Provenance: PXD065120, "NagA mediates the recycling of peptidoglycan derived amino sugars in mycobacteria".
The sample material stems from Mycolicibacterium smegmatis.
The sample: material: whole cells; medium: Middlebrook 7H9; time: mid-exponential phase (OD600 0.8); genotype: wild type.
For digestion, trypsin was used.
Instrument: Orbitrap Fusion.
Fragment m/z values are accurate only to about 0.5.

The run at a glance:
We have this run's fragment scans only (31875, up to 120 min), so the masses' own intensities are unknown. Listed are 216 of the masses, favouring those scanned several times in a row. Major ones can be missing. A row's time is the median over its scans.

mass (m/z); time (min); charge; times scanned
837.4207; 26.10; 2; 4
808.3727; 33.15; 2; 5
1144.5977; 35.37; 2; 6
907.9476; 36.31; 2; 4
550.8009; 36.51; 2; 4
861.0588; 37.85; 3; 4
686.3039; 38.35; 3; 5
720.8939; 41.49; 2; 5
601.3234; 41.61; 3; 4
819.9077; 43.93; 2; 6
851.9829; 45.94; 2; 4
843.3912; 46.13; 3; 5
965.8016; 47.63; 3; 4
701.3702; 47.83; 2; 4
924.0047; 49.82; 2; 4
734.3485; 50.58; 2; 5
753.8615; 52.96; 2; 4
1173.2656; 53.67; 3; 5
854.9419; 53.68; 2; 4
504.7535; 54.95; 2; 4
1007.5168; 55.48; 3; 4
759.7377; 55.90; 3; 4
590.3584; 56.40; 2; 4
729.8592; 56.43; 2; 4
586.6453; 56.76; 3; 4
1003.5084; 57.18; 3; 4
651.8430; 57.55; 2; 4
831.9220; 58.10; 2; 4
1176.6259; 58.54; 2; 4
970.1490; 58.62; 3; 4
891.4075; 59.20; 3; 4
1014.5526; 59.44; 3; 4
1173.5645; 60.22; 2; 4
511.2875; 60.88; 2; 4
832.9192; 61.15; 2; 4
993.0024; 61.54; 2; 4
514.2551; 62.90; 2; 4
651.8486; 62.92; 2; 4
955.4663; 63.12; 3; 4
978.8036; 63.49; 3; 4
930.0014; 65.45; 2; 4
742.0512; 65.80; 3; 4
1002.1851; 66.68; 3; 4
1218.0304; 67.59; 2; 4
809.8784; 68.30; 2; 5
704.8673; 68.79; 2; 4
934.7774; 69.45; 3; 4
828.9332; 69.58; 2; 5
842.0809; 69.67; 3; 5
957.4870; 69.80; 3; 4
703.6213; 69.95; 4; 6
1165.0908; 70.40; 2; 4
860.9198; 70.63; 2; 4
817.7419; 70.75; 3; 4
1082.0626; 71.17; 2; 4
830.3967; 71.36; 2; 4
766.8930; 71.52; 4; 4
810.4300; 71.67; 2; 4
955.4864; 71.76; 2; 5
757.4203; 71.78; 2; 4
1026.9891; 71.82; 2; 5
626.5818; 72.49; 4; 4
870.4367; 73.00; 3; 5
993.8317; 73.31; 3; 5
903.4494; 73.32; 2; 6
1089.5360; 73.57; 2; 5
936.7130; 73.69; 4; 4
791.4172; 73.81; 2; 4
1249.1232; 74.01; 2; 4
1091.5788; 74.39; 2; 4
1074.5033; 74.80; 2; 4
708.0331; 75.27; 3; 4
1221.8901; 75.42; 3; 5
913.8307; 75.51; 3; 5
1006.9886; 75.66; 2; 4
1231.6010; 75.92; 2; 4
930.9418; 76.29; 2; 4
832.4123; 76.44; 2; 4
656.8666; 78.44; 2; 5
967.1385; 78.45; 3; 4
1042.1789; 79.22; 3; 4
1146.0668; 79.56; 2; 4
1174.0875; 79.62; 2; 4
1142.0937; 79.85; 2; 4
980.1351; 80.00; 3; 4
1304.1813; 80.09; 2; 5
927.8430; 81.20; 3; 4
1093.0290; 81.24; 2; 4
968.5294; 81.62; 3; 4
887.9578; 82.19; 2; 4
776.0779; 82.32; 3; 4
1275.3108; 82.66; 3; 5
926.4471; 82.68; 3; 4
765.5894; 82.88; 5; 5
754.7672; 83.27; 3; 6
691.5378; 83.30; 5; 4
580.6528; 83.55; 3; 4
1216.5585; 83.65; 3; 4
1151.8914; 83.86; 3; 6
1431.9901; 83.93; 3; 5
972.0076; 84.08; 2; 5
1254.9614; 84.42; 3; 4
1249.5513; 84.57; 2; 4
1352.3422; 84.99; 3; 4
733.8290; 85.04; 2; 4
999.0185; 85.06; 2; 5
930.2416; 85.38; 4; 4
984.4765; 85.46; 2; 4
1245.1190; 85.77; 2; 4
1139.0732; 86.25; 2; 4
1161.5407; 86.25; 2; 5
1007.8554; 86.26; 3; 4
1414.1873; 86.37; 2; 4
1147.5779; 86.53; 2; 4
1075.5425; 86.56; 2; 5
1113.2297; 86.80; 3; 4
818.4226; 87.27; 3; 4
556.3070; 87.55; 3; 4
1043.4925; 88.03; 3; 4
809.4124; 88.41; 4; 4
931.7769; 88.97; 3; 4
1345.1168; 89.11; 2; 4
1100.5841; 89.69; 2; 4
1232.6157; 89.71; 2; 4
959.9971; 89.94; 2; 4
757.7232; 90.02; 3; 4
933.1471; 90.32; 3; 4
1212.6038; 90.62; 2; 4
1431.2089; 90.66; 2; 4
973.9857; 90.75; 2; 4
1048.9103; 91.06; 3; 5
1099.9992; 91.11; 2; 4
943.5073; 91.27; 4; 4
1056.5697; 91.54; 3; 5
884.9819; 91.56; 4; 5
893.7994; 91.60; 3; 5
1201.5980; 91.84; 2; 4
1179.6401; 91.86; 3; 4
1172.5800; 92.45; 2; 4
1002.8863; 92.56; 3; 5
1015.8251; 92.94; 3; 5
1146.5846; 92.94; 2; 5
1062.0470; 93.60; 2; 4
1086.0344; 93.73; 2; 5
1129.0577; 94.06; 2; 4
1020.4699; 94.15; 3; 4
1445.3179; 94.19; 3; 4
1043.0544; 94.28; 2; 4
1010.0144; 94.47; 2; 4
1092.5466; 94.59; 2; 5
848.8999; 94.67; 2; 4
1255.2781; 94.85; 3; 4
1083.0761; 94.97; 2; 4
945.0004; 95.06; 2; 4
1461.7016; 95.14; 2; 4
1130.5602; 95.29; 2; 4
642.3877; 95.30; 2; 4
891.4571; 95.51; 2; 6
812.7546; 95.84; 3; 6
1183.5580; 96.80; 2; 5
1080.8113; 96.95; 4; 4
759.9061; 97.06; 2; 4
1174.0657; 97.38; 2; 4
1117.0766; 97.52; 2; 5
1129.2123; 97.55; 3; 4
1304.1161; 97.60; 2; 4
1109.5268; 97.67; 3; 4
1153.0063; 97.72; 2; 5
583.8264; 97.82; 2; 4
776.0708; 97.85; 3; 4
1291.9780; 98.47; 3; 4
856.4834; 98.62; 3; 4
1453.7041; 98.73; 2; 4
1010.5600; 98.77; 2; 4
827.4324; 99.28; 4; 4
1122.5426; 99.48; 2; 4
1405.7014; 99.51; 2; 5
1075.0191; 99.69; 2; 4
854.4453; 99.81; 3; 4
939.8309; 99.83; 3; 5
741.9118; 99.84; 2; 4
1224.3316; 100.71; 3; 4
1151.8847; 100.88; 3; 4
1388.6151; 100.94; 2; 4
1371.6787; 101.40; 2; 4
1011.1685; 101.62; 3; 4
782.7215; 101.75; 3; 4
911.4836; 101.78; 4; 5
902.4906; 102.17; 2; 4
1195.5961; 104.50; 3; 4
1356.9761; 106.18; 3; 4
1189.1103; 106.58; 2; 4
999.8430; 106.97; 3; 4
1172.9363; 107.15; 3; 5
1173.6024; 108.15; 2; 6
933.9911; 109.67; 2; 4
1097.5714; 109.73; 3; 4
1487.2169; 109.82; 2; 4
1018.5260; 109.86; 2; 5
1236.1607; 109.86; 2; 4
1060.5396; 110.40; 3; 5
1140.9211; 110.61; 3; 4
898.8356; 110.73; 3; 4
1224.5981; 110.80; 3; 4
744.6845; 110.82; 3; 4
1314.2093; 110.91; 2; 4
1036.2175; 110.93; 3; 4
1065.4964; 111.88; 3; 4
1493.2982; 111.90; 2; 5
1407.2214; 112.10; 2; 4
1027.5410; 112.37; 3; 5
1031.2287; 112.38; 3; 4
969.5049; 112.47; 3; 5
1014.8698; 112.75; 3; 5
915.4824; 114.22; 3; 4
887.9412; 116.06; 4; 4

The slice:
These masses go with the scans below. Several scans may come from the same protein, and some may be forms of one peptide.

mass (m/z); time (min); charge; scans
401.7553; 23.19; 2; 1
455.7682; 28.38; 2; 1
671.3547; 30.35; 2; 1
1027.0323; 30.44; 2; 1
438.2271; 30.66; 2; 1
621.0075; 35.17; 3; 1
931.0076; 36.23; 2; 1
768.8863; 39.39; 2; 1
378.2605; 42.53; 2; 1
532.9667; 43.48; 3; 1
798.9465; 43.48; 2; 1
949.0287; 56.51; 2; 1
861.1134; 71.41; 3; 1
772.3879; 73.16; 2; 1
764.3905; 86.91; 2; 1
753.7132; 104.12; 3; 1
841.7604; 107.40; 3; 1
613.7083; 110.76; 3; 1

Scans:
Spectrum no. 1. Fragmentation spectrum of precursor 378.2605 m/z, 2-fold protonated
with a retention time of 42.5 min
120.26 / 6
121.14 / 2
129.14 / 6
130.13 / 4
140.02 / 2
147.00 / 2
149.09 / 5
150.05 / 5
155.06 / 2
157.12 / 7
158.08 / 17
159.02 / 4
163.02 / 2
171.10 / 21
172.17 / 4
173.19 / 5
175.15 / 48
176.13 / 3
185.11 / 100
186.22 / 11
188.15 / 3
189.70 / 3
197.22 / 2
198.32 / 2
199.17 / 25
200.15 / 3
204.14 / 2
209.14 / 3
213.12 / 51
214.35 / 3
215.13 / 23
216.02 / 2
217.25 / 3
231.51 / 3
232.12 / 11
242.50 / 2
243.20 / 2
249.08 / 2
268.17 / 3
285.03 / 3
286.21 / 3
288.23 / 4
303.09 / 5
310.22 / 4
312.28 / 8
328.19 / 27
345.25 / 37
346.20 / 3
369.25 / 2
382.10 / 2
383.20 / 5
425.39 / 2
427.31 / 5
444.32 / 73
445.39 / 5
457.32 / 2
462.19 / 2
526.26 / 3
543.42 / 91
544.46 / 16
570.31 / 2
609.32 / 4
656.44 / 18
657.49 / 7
Proposed sequence: VLVVIGR
ID confidence: 98%
Ion assignments: 157.12 is y1-H2O; 158.08 is y1-NH3; 175.15 is y1; 185.11 is a2; 213.12 is b2; 215.13 is y2-NH3; 232.12 is y2; 312.28 is b3; 328.19 is y3-NH3; 345.25 is y3; 427.31 is y4-NH3; 444.32 is y4; 445.39 is y4 M+1; 543.42 is y5; 544.46 is y5 M+1; 656.44 is y6; 657.49 is y6 M+1

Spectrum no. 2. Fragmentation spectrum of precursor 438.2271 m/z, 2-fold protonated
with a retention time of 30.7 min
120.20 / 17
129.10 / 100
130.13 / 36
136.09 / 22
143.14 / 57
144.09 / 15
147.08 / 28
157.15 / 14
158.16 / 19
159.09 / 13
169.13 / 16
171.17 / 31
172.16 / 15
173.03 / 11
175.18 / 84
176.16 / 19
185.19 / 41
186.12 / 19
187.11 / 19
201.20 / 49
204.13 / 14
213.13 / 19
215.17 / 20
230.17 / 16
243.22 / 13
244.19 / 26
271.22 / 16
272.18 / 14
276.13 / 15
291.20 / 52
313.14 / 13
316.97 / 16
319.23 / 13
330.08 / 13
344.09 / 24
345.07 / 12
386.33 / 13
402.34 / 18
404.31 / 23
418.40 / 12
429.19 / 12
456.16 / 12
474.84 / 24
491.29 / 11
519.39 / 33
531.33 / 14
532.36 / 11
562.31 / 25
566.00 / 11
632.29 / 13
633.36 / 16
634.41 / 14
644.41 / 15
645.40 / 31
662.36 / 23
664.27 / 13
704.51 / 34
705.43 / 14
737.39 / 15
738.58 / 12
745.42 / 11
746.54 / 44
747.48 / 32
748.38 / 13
Proposed sequence: GADLDLSGK
ID confidence: 99%
Ion assignments: 129.10 is b2; 147.08 is y1; 204.13 is y2; 244.19 is b3; 291.20 is y3; 316.97 is y6++; 386.33 is y4-H2O; 404.31 is y4; 429.19 is p-H2O++; 519.39 is y5; 632.29 is y6; 747.48 is y7; 748.38 is y7 M+1

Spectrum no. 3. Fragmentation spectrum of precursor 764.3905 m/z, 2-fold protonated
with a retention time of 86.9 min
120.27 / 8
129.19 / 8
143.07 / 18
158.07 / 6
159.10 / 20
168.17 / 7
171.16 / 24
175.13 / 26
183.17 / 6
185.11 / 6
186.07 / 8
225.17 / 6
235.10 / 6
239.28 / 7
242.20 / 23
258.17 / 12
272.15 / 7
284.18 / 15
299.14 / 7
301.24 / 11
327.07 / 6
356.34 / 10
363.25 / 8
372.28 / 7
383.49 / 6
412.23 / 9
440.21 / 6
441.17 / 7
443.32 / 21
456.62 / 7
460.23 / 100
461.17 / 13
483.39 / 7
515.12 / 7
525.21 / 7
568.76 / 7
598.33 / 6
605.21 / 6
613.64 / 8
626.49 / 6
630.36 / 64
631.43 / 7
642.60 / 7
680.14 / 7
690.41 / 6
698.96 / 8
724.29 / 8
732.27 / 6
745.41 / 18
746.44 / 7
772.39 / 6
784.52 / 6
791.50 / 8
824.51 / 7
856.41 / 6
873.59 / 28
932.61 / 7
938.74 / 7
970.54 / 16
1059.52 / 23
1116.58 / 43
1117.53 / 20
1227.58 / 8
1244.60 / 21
Proposed sequence: GLIQGWQDGIPGMR
ID confidence: 99%
Ion assignments: 143.07 is a2; 158.07 is y1-NH3; 159.10 is imm(W); 171.16 is b2; 175.13 is y1; 284.18 is b3; 363.25 is y3; 412.23 is b4; 460.23 is y4; 461.17 is y4 M+1; 630.36 is y6; 631.43 is y6 M+1; 745.41 is y7; 746.44 is y7 M+1; 856.41 is y8-NH3; 873.59 is y8; 1059.52 is y9; 1116.58 is y10; 1117.53 is y10 M+1; 1227.58 is y11-NH3; 1244.60 is y11

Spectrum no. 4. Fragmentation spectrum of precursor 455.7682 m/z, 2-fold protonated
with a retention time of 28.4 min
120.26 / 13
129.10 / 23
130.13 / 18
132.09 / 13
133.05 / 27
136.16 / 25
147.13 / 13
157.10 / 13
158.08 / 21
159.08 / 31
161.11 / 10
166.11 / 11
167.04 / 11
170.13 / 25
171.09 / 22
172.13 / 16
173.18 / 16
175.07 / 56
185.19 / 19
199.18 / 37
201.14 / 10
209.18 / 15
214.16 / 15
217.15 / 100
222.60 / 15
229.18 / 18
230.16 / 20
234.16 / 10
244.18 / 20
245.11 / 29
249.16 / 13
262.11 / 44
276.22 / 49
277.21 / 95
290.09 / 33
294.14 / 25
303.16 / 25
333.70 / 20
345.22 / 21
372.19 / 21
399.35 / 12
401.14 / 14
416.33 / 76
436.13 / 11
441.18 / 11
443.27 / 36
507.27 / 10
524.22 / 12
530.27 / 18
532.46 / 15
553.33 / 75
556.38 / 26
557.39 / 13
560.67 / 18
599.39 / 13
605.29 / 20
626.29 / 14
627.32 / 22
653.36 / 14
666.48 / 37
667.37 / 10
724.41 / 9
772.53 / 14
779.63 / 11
Proposed sequence: MLLHAVAR
ID confidence: 99%
Ion assignments: 157.10 is y1-H2O; 158.08 is y1-NH3; 175.07 is y1; 217.15 is a2; 229.18 is y2-NH3; 245.11 is b2; 277.21 is y5++; 345.22 is y3; 416.33 is y4; 553.33 is y5; 666.48 is y6; 667.37 is y6 M+1; 779.63 is y7

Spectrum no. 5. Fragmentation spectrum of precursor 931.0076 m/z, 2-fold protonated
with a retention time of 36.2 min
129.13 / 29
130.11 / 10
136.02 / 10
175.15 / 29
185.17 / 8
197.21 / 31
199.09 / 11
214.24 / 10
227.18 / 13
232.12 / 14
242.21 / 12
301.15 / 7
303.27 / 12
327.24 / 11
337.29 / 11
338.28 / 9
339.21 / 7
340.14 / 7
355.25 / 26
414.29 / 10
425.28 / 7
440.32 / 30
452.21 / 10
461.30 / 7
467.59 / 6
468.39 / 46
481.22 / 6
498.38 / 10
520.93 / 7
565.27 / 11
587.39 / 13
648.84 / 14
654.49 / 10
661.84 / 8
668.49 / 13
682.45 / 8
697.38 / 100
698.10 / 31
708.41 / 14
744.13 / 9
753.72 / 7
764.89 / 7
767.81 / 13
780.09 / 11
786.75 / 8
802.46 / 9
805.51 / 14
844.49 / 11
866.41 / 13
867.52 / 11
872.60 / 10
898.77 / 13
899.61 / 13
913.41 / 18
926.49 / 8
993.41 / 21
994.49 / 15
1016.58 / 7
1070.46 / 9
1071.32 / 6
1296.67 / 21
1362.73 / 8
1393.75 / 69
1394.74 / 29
Proposed sequence: KLIIPPEQAYGPAGGGHR
ID confidence: 90%
Ion assignments: 136.02 is imm(Y); 175.15 is y1; 214.24 is a2; 242.21 is b2; 327.24 is a3; 337.29 is b3-H2O; 355.25 is b3; 440.32 is a4; 468.39 is b4; 648.84 is y13++; 654.49 is b12++; 697.38 is y14++; 708.41 is y8; 753.72 is y15++; 1070.46 is y11; 1071.32 is y11 M+1; 1296.67 is y13; 1393.75 is y14; 1394.74 is y14 M+1

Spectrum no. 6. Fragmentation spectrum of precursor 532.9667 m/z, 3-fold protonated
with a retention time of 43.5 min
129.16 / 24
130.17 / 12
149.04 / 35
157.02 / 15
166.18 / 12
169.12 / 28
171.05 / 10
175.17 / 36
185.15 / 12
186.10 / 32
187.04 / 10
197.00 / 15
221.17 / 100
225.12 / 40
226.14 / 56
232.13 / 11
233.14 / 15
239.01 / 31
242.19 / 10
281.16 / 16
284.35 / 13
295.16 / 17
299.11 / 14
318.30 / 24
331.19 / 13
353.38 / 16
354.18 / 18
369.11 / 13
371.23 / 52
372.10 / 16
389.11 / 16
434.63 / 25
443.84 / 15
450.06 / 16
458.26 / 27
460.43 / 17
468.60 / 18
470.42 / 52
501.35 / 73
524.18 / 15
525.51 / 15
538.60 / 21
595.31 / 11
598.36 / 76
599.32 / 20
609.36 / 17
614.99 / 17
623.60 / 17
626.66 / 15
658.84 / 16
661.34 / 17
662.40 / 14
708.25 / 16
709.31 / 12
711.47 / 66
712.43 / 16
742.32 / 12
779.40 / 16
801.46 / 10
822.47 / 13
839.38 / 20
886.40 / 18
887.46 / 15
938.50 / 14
Proposed sequence: GKSPYGAPQLQVPVR
ID confidence: 99%
Ion assignments: 169.12 is b2-NH3; 175.17 is y1; 186.10 is b2; 331.19 is b7++; 354.18 is y3-NH3; 371.23 is y3; 372.10 is y3 M+1; 443.84 is b9++; 470.42 is y4; 598.36 is y5; 599.32 is y5 M+1; 661.34 is b7; 711.47 is y6; 712.43 is y6 M+1; 886.40 is b9

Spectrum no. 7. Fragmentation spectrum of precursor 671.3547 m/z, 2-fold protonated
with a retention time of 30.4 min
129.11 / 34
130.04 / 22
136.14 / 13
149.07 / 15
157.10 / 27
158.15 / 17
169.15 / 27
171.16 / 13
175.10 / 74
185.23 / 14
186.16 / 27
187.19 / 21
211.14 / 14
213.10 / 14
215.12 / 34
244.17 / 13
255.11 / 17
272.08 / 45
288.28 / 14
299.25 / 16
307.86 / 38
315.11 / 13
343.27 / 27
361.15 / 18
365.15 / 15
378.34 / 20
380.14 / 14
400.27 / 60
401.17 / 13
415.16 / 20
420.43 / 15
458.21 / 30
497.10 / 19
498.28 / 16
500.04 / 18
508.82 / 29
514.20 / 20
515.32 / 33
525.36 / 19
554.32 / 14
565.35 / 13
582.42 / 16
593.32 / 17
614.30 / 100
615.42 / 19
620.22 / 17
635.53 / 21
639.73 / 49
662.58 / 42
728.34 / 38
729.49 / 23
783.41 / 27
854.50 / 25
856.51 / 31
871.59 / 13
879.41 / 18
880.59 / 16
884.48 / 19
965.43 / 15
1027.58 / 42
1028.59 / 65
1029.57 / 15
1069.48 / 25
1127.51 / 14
Proposed sequence: VGVSQAADRPWR
ID confidence: 99%
Ion assignments: 129.11 is a2; 157.10 is b2; 175.10 is y1; 315.11 is a4; 343.27 is b4; 361.15 is y2; 458.21 is y3; 593.32 is y10++; 614.30 is y4; 615.42 is y4 M+1; 662.58 is p-H2O++; 728.34 is b8; 783.41 is y6-NH3; 871.59 is y7; 884.48 is b9; 1069.48 is y9-NH3

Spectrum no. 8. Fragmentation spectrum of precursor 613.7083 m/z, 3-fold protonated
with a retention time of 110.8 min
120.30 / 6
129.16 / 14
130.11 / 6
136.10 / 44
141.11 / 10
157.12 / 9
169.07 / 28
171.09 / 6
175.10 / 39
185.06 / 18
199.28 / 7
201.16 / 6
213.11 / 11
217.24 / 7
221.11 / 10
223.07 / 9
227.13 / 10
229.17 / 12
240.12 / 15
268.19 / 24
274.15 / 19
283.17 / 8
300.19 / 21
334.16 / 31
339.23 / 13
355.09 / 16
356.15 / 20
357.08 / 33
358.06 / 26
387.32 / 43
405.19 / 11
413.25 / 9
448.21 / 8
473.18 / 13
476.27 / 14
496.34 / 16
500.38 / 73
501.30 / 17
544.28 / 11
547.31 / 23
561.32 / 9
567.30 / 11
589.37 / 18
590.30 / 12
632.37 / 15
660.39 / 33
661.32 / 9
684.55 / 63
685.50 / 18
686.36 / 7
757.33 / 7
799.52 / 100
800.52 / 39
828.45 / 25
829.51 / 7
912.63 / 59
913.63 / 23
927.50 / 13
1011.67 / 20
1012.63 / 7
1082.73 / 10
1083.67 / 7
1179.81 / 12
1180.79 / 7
Proposed sequence: LGYLAAAPAVIDALLLVR
ID confidence: 99%
Ion assignments: 136.10 is imm(Y); 157.12 is y1-H2O; 171.09 is b2; 175.10 is y1; 274.15 is y2; 334.16 is b3; 387.32 is y3; 500.38 is y4; 501.30 is y4 M+1; 561.32 is a6; 589.37 is b6; 632.37 is a7; 660.39 is b7; 661.32 is b7 M+1; 684.55 is y6; 685.50 is y6 M+1; 757.33 is b8; 799.52 is y7; 800.52 is y7 M+1; 828.45 is b9; 829.51 is b9 M+1; 912.63 is y8; 913.63 is y8 M+1; 927.50 is b10; 1011.67 is y9; 1012.63 is y9 M+1; 1082.73 is y10; 1083.67 is y10 M+1; 1179.81 is y11; 1180.79 is y11 M+1

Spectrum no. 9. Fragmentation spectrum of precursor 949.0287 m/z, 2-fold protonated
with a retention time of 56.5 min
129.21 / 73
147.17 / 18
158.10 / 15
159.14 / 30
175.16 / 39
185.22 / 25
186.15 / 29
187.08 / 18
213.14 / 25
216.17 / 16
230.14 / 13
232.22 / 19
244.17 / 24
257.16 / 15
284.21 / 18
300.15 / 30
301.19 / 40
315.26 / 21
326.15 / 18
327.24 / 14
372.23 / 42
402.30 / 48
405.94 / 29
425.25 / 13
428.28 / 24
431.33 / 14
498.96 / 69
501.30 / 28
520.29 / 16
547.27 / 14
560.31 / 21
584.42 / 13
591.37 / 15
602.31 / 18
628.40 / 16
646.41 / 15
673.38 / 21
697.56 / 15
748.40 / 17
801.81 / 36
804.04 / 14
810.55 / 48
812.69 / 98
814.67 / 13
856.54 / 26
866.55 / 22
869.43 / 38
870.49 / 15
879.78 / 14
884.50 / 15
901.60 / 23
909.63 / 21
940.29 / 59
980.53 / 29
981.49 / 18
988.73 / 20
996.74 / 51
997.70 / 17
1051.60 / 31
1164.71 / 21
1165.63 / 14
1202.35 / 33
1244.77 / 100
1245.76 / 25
Proposed sequence: SADKVTLADLPLRDNLR
ID confidence: 99%
Ion assignments: 158.10 is y1-NH3; 159.14 is b2; 175.16 is y1; 402.30 is y3; 498.96 is y8++; 501.30 is b5; 584.42 is b6-H2O; 602.31 is b6; 673.38 is y5; 748.40 is y13++ or b14++; 812.69 is y14++; 866.55 is y7-NH3; 884.50 is b9-NH3; 901.60 is b9; 940.29 is p-H2O++; 996.74 is y8; 997.70 is y8 M+1; 1164.71 is y10-H2O

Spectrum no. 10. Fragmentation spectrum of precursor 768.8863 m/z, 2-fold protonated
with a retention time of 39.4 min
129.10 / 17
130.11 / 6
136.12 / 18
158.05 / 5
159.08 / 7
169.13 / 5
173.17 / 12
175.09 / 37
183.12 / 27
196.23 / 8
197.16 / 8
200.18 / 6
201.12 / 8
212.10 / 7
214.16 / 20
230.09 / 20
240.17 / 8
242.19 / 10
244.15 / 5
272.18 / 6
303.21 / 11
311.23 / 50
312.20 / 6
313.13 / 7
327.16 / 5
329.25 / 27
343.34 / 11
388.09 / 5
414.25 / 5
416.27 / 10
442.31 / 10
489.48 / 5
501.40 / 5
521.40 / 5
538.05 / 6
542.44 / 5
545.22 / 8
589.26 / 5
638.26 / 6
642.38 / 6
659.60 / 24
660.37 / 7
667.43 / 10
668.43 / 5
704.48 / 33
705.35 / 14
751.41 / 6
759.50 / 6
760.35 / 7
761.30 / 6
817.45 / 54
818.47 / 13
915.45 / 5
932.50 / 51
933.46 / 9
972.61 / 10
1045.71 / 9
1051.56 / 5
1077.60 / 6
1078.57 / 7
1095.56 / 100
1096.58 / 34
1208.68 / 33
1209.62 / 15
Proposed sequence: VTQIYDGTNEIQR
ID confidence: 99%
Ion assignments: 136.12 is imm(Y); 158.05 is y1-NH3; 173.17 is a2; 175.09 is y1; 183.12 is b2-H2O; 201.12 is b2; 303.21 is y2; 311.23 is b3-H2O; 329.25 is b3; 414.25 is a4; 416.27 is y3; 442.31 is b4; 545.22 is y4; 642.38 is y5-NH3; 759.50 is b7-H2O; 817.45 is y7; 818.47 is y7 M+1; 915.45 is y8-NH3; 932.50 is y8; 933.46 is y8 M+1; 1077.60 is y9-H2O; 1078.57 is y9-NH3; 1095.56 is y9; 1096.58 is y9 M+1; 1208.68 is y10; 1209.62 is y10 M+1

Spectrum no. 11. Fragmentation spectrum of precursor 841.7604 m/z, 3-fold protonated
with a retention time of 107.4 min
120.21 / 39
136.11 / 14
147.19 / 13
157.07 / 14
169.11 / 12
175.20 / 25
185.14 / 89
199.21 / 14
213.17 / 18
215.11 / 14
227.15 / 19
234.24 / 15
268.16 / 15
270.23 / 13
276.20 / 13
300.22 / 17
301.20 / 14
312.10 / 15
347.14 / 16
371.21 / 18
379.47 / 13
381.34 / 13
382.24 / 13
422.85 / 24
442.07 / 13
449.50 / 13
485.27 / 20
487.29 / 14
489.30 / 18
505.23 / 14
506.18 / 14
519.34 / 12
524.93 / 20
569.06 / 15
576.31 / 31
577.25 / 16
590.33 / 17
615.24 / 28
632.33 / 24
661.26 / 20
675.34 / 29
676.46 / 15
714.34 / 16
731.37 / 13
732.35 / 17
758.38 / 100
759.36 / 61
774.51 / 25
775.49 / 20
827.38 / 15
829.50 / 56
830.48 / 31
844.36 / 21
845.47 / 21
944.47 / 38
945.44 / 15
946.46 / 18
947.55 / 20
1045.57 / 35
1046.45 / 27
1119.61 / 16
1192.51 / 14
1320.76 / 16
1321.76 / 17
Proposed sequence: VIPSDANFVLFGAFTDAPATWQR
ID confidence: 99%
Ion assignments: 120.21 is imm(F); 157.07 is y1-H2O; 175.20 is y1; 185.14 is a2; 213.17 is b2; 489.30 is y3; 590.33 is y4; 632.33 is y11++; 661.26 is y5; 758.38 is y6; 759.36 is y6 M+1; 827.38 is b8-NH3; 829.50 is y7; 830.48 is y7 M+1; 844.36 is b8; 944.47 is y8; 945.44 is y8 M+1; 1045.57 is y9; 1046.45 is y9 M+1; 1192.51 is y10; 1320.76 is y12

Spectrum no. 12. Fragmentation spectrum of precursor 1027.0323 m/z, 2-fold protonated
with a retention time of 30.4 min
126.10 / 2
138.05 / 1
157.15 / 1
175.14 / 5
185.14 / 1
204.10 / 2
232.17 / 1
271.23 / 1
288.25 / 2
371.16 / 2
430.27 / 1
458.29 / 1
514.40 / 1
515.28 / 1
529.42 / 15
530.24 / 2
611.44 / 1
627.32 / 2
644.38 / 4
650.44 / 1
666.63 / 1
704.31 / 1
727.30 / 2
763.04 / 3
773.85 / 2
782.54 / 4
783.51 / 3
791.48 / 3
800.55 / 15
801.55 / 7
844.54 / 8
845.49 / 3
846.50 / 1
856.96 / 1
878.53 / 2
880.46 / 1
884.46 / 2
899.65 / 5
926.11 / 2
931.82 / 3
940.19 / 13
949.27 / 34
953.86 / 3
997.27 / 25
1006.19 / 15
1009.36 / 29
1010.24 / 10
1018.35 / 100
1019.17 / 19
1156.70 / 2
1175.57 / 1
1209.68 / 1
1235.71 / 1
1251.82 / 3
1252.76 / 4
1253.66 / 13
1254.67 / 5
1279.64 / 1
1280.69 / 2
Proposed sequence: EAAAELHRYPDRDAVALR
ID confidence: 99%
Ion assignments: 175.14 is y1; 288.25 is y2; 529.42 is y5; 530.24 is y5 M+1; 644.38 is y6; 763.04 is b13++; 791.48 is y13++; 800.55 is y7; 801.55 is y7 M+1; 940.19 is b17++; 1018.35 is p-H2O++; 1253.66 is b11; 1254.67 is b11 M+1

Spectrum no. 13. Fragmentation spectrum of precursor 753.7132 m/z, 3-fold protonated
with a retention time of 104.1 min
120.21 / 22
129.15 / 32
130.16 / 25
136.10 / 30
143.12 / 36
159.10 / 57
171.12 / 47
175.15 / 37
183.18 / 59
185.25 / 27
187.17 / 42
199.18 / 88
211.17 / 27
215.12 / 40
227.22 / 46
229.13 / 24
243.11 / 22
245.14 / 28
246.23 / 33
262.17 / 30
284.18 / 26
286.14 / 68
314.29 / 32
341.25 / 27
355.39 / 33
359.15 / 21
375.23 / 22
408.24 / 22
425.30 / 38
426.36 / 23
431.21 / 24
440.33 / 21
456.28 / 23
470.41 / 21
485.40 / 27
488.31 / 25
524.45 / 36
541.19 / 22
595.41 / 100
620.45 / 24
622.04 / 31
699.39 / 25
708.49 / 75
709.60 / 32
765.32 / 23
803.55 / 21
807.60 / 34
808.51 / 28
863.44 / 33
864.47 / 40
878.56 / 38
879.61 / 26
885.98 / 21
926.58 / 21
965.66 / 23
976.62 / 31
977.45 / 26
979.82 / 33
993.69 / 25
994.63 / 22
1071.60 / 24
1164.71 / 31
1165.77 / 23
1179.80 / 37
Proposed sequence: ILFNMSDEEWDAVIAVHLR via the M+1 peak
ID confidence: 98%
Ion assignments: 120.21 is imm(F); 159.10 is imm(W); 175.15 is y1; 199.18 is a2; 227.22 is b2; 408.24 is y3-NH3; 425.30 is y3; 470.41 is b4-H2O; 488.31 is b4; 524.45 is y4; 595.41 is y5; 708.49 is y6; 709.60 is y6 M+1; 807.60 is y7; 878.56 is y8; 879.61 is y8 M+1; 885.98 is y15++; 993.69 is y9; 1179.80 is y10

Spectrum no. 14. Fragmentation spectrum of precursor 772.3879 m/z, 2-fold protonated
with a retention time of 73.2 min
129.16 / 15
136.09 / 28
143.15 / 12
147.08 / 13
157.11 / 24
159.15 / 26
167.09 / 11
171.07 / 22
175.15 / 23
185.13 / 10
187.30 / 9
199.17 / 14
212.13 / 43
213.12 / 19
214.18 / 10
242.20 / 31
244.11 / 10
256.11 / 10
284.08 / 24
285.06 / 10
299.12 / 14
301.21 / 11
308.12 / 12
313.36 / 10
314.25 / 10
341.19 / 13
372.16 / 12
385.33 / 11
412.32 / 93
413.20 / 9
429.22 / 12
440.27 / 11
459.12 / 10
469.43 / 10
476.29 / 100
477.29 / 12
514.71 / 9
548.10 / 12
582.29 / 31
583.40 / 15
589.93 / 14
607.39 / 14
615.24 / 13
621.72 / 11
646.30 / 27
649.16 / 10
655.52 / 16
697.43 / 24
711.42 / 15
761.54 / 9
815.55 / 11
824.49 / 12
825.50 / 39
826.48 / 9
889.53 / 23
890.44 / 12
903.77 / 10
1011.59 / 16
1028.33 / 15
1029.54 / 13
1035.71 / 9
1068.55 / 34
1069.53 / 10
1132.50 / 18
Against scan 3, this peptide measures about 15.99 Da heavier. Shared peaks include scan 3's b2, b3, b4 and y1. Moved by the same mass: that scan's y4 to 476.29, y6 to 646.30, y8 to 889.53, y10 to 1132.50.
Proposed sequence: GLIQGWQDGIPGM(ox)R
ID confidence: 99%
Ion assignments: 143.15 is a2; 157.11 is y1-H2O; 159.15 is imm(W); 171.07 is b2; 175.15 is y1; 284.08 is b3; 412.32 is b4; 413.20 is b4 M+1; 469.43 is b5; 476.29 is y4; 477.29 is y4 M+1; 646.30 is y6; 655.52 is b6; 889.53 is y8; 890.44 is y8 M+1; 1068.55 is b10; 1069.53 is b10 M+1; 1132.50 is y10

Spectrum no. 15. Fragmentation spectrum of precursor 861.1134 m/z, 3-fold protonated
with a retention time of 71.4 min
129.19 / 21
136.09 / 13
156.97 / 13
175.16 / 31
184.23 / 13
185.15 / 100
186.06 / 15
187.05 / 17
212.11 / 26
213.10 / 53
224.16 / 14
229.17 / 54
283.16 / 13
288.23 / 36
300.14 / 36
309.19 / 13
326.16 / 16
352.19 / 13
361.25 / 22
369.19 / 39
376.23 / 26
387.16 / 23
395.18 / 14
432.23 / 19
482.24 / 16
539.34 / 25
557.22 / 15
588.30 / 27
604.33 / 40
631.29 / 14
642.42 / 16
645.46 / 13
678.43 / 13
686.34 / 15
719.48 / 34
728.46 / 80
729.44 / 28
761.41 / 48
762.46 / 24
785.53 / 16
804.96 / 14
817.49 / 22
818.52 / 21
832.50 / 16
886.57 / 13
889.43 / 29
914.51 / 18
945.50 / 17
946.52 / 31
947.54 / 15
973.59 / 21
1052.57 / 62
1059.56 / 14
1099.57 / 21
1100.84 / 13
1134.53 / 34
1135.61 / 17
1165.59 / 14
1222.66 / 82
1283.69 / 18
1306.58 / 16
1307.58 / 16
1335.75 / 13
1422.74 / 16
Proposed sequence: KPDVVFVTSPNNPSGQSVPLDDLR
ID confidence: 99%
Ion assignments: 175.16 is y1; 288.23 is y2; 539.34 is b5; 631.29 is y5; 642.42 is y12++; 686.34 is b6; 728.46 is y6; 729.44 is y6 M+1; 761.41 is b15-H2O++; 785.53 is b7; 804.96 is y15++; 886.57 is b8; 914.51 is y8; 973.59 is b9; 1052.57 is b10-H2O; 1099.57 is y10; 1283.69 is y12

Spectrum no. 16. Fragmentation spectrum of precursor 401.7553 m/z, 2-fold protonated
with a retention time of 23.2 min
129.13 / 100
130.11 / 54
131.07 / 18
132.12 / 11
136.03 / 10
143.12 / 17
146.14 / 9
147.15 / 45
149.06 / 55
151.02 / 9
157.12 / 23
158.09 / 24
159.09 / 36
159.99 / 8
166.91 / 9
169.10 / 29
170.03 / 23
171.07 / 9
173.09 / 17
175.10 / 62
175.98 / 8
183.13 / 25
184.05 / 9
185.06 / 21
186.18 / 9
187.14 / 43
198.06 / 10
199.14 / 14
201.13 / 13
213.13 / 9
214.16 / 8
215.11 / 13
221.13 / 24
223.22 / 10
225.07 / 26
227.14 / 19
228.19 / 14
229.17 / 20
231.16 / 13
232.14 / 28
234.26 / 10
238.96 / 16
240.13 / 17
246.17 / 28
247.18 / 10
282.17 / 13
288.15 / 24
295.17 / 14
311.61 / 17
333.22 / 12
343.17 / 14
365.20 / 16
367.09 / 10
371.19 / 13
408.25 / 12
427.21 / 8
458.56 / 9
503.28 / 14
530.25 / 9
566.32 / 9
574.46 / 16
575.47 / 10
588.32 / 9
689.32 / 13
Proposed sequence: TLKVDVK
ID confidence: 70%
Ion assignments: 129.13 is y1-H2O; 147.15 is y1; 187.14 is a2; 215.11 is b2; 246.17 is y2; 343.17 is b3; 588.32 is y5

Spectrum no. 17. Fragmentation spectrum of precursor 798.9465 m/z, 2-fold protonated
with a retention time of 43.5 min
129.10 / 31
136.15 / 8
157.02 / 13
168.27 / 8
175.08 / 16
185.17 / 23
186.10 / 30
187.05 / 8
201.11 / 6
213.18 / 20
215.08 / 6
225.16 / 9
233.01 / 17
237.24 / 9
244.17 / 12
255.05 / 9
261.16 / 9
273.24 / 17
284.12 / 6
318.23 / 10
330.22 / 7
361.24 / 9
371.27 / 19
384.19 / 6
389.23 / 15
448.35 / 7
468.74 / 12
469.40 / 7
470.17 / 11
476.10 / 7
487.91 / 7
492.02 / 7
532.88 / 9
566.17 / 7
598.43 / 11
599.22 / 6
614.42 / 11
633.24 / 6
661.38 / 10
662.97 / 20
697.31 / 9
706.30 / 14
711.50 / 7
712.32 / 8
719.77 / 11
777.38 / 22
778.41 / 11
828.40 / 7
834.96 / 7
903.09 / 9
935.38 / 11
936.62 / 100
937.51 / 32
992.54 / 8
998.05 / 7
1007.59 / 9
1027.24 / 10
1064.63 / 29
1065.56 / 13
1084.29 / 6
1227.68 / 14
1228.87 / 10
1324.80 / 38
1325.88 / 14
Same neutral mass as scan 6, in a different charge state and at about the same time. Shared peaks include that scan's b2, b7, y1, y3, y5 and y6.
Proposed sequence: GKSPYGAPQLQVPVR
ID confidence: 99%
Ion assignments: 136.15 is imm(Y); 168.27 is b2-H2O; 175.08 is y1; 186.10 is b2; 273.24 is b3; 371.27 is y3; 468.74 is y8++; 532.88 is y10++; 598.43 is y5; 614.42 is y11++; 661.38 is b7; 662.97 is y12++; 711.50 is y6; 936.62 is y8; 937.51 is y8 M+1; 1007.59 is y9; 1064.63 is y10; 1065.56 is y10 M+1; 1227.68 is y11; 1228.87 is y11 M+1; 1324.80 is y12; 1325.88 is y12 M+1

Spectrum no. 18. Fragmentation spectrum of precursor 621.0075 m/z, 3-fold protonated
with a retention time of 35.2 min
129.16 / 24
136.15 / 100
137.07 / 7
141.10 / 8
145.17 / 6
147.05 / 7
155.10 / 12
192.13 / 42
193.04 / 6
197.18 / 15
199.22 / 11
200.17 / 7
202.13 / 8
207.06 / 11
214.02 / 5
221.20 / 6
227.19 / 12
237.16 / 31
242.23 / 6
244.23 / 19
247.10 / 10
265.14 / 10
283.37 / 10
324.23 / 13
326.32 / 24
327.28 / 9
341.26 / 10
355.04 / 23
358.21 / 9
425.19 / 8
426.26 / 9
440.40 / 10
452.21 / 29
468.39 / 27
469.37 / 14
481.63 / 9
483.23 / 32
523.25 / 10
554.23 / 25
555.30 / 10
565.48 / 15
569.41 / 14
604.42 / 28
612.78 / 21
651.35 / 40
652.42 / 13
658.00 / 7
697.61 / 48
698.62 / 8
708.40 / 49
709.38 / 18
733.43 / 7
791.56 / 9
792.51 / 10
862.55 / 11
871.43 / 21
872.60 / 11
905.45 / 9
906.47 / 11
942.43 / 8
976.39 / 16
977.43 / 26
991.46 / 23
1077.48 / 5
The same neutral mass as scan 5, in a different charge state. Recurring here: scan 5's b2, b4, y8 and y14++.
Proposed sequence: KLIIPPEQAYGPAGGGHR
ID confidence: 99%
Ion assignments: 136.15 is imm(Y); 242.23 is b2; 283.37 is b5++; 326.32 is y7++; 426.26 is y4; 440.40 is a4; 468.39 is b4; 483.23 is y5; 554.23 is y6; 555.30 is y6 M+1; 565.48 is b5; 651.35 is y7; 652.42 is y7 M+1; 697.61 is y14++; 708.40 is y8; 709.38 is y8 M+1; 791.56 is b7; 871.43 is y9; 872.60 is y9 M+1; 942.43 is y10

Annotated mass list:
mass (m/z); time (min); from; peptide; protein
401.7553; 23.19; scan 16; TLKVDVK (uncertain); rplD, if the peptide is right
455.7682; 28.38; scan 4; MLLHAVAR; Acyl-CoA dehydrogenase (A0QZR2)
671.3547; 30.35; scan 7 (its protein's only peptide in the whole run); VGVSQAADRPWR; Putative 3-methyladenine DNA glycosylase (I7GC27) (rests on one peptide)
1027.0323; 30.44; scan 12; EAAAELHRYPDRDAVALR; hisC
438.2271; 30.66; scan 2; GADLDLSGK; Short-chain dehydrogenase/reductase SDR (I7G970)
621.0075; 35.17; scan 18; KLIIPPEQAYGPAGGGHR; Peptidyl-prolyl cis-trans isomerase (I7FKY7)
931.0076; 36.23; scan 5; KLIIPPEQAYGPAGGGHR; Peptidyl-prolyl cis-trans isomerase (I7FKY7)
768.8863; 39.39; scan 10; VTQIYDGTNEIQR; Acyl-CoA dehydrogenase (A0QZR2)
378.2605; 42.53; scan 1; VLVVIGR; rplD
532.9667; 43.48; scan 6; GKSPYGAPQLQVPVR; hisC
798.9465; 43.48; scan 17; GKSPYGAPQLQVPVR; hisC
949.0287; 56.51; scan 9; SADKVTLADLPLRDNLR; hisC
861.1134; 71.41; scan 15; KPDVVFVTSPNNPSGQSVPLDDLR; hisC
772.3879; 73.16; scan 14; GLIQGWQDGIPGM(ox)R; Peptidyl-prolyl cis-trans isomerase (I7FKY7)
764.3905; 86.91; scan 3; GLIQGWQDGIPGMR; Peptidyl-prolyl cis-trans isomerase (I7FKY7)
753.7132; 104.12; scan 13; ILFNMSDEEWDAVIAVHLR via the M+1 peak; Short-chain dehydrogenase/reductase SDR (I7G970)
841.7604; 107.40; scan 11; VIPSDANFVLFGAFTDAPATWQR; hisC
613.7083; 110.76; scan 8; LGYLAAAPAVIDALLLVR; hisC

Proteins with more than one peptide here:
- Scans 2 and 13: 2 peptides of Short-chain dehydrogenase/reductase SDR (MSMEI_5743, I7G970). These scans cover residues 15-23 and 114-132 of its 316 residues.
- Scans 3, 5, 14 and 18: 2 peptides of Peptidyl-prolyl cis-trans isomerase (MSMEI_5515, I7FKY7). These scans cover residues 68-81 and 87-104 of its 120 residues.
- Scans 4 and 10: 2 peptides of Acyl-CoA dehydrogenase (MSMEG_4118, A0QZR2). These scans cover residues 318-325 and 380-392 of its 407 residues.
- Scans 6, 8, 9, 11, 12, 15 and 17: 6 peptides of Histidinol-phosphate aminotransferase (hisC, A0QX82). These scans cover residues 2-33, 57-74, 163-186, 240-257 and 305-327 of its 379 residues.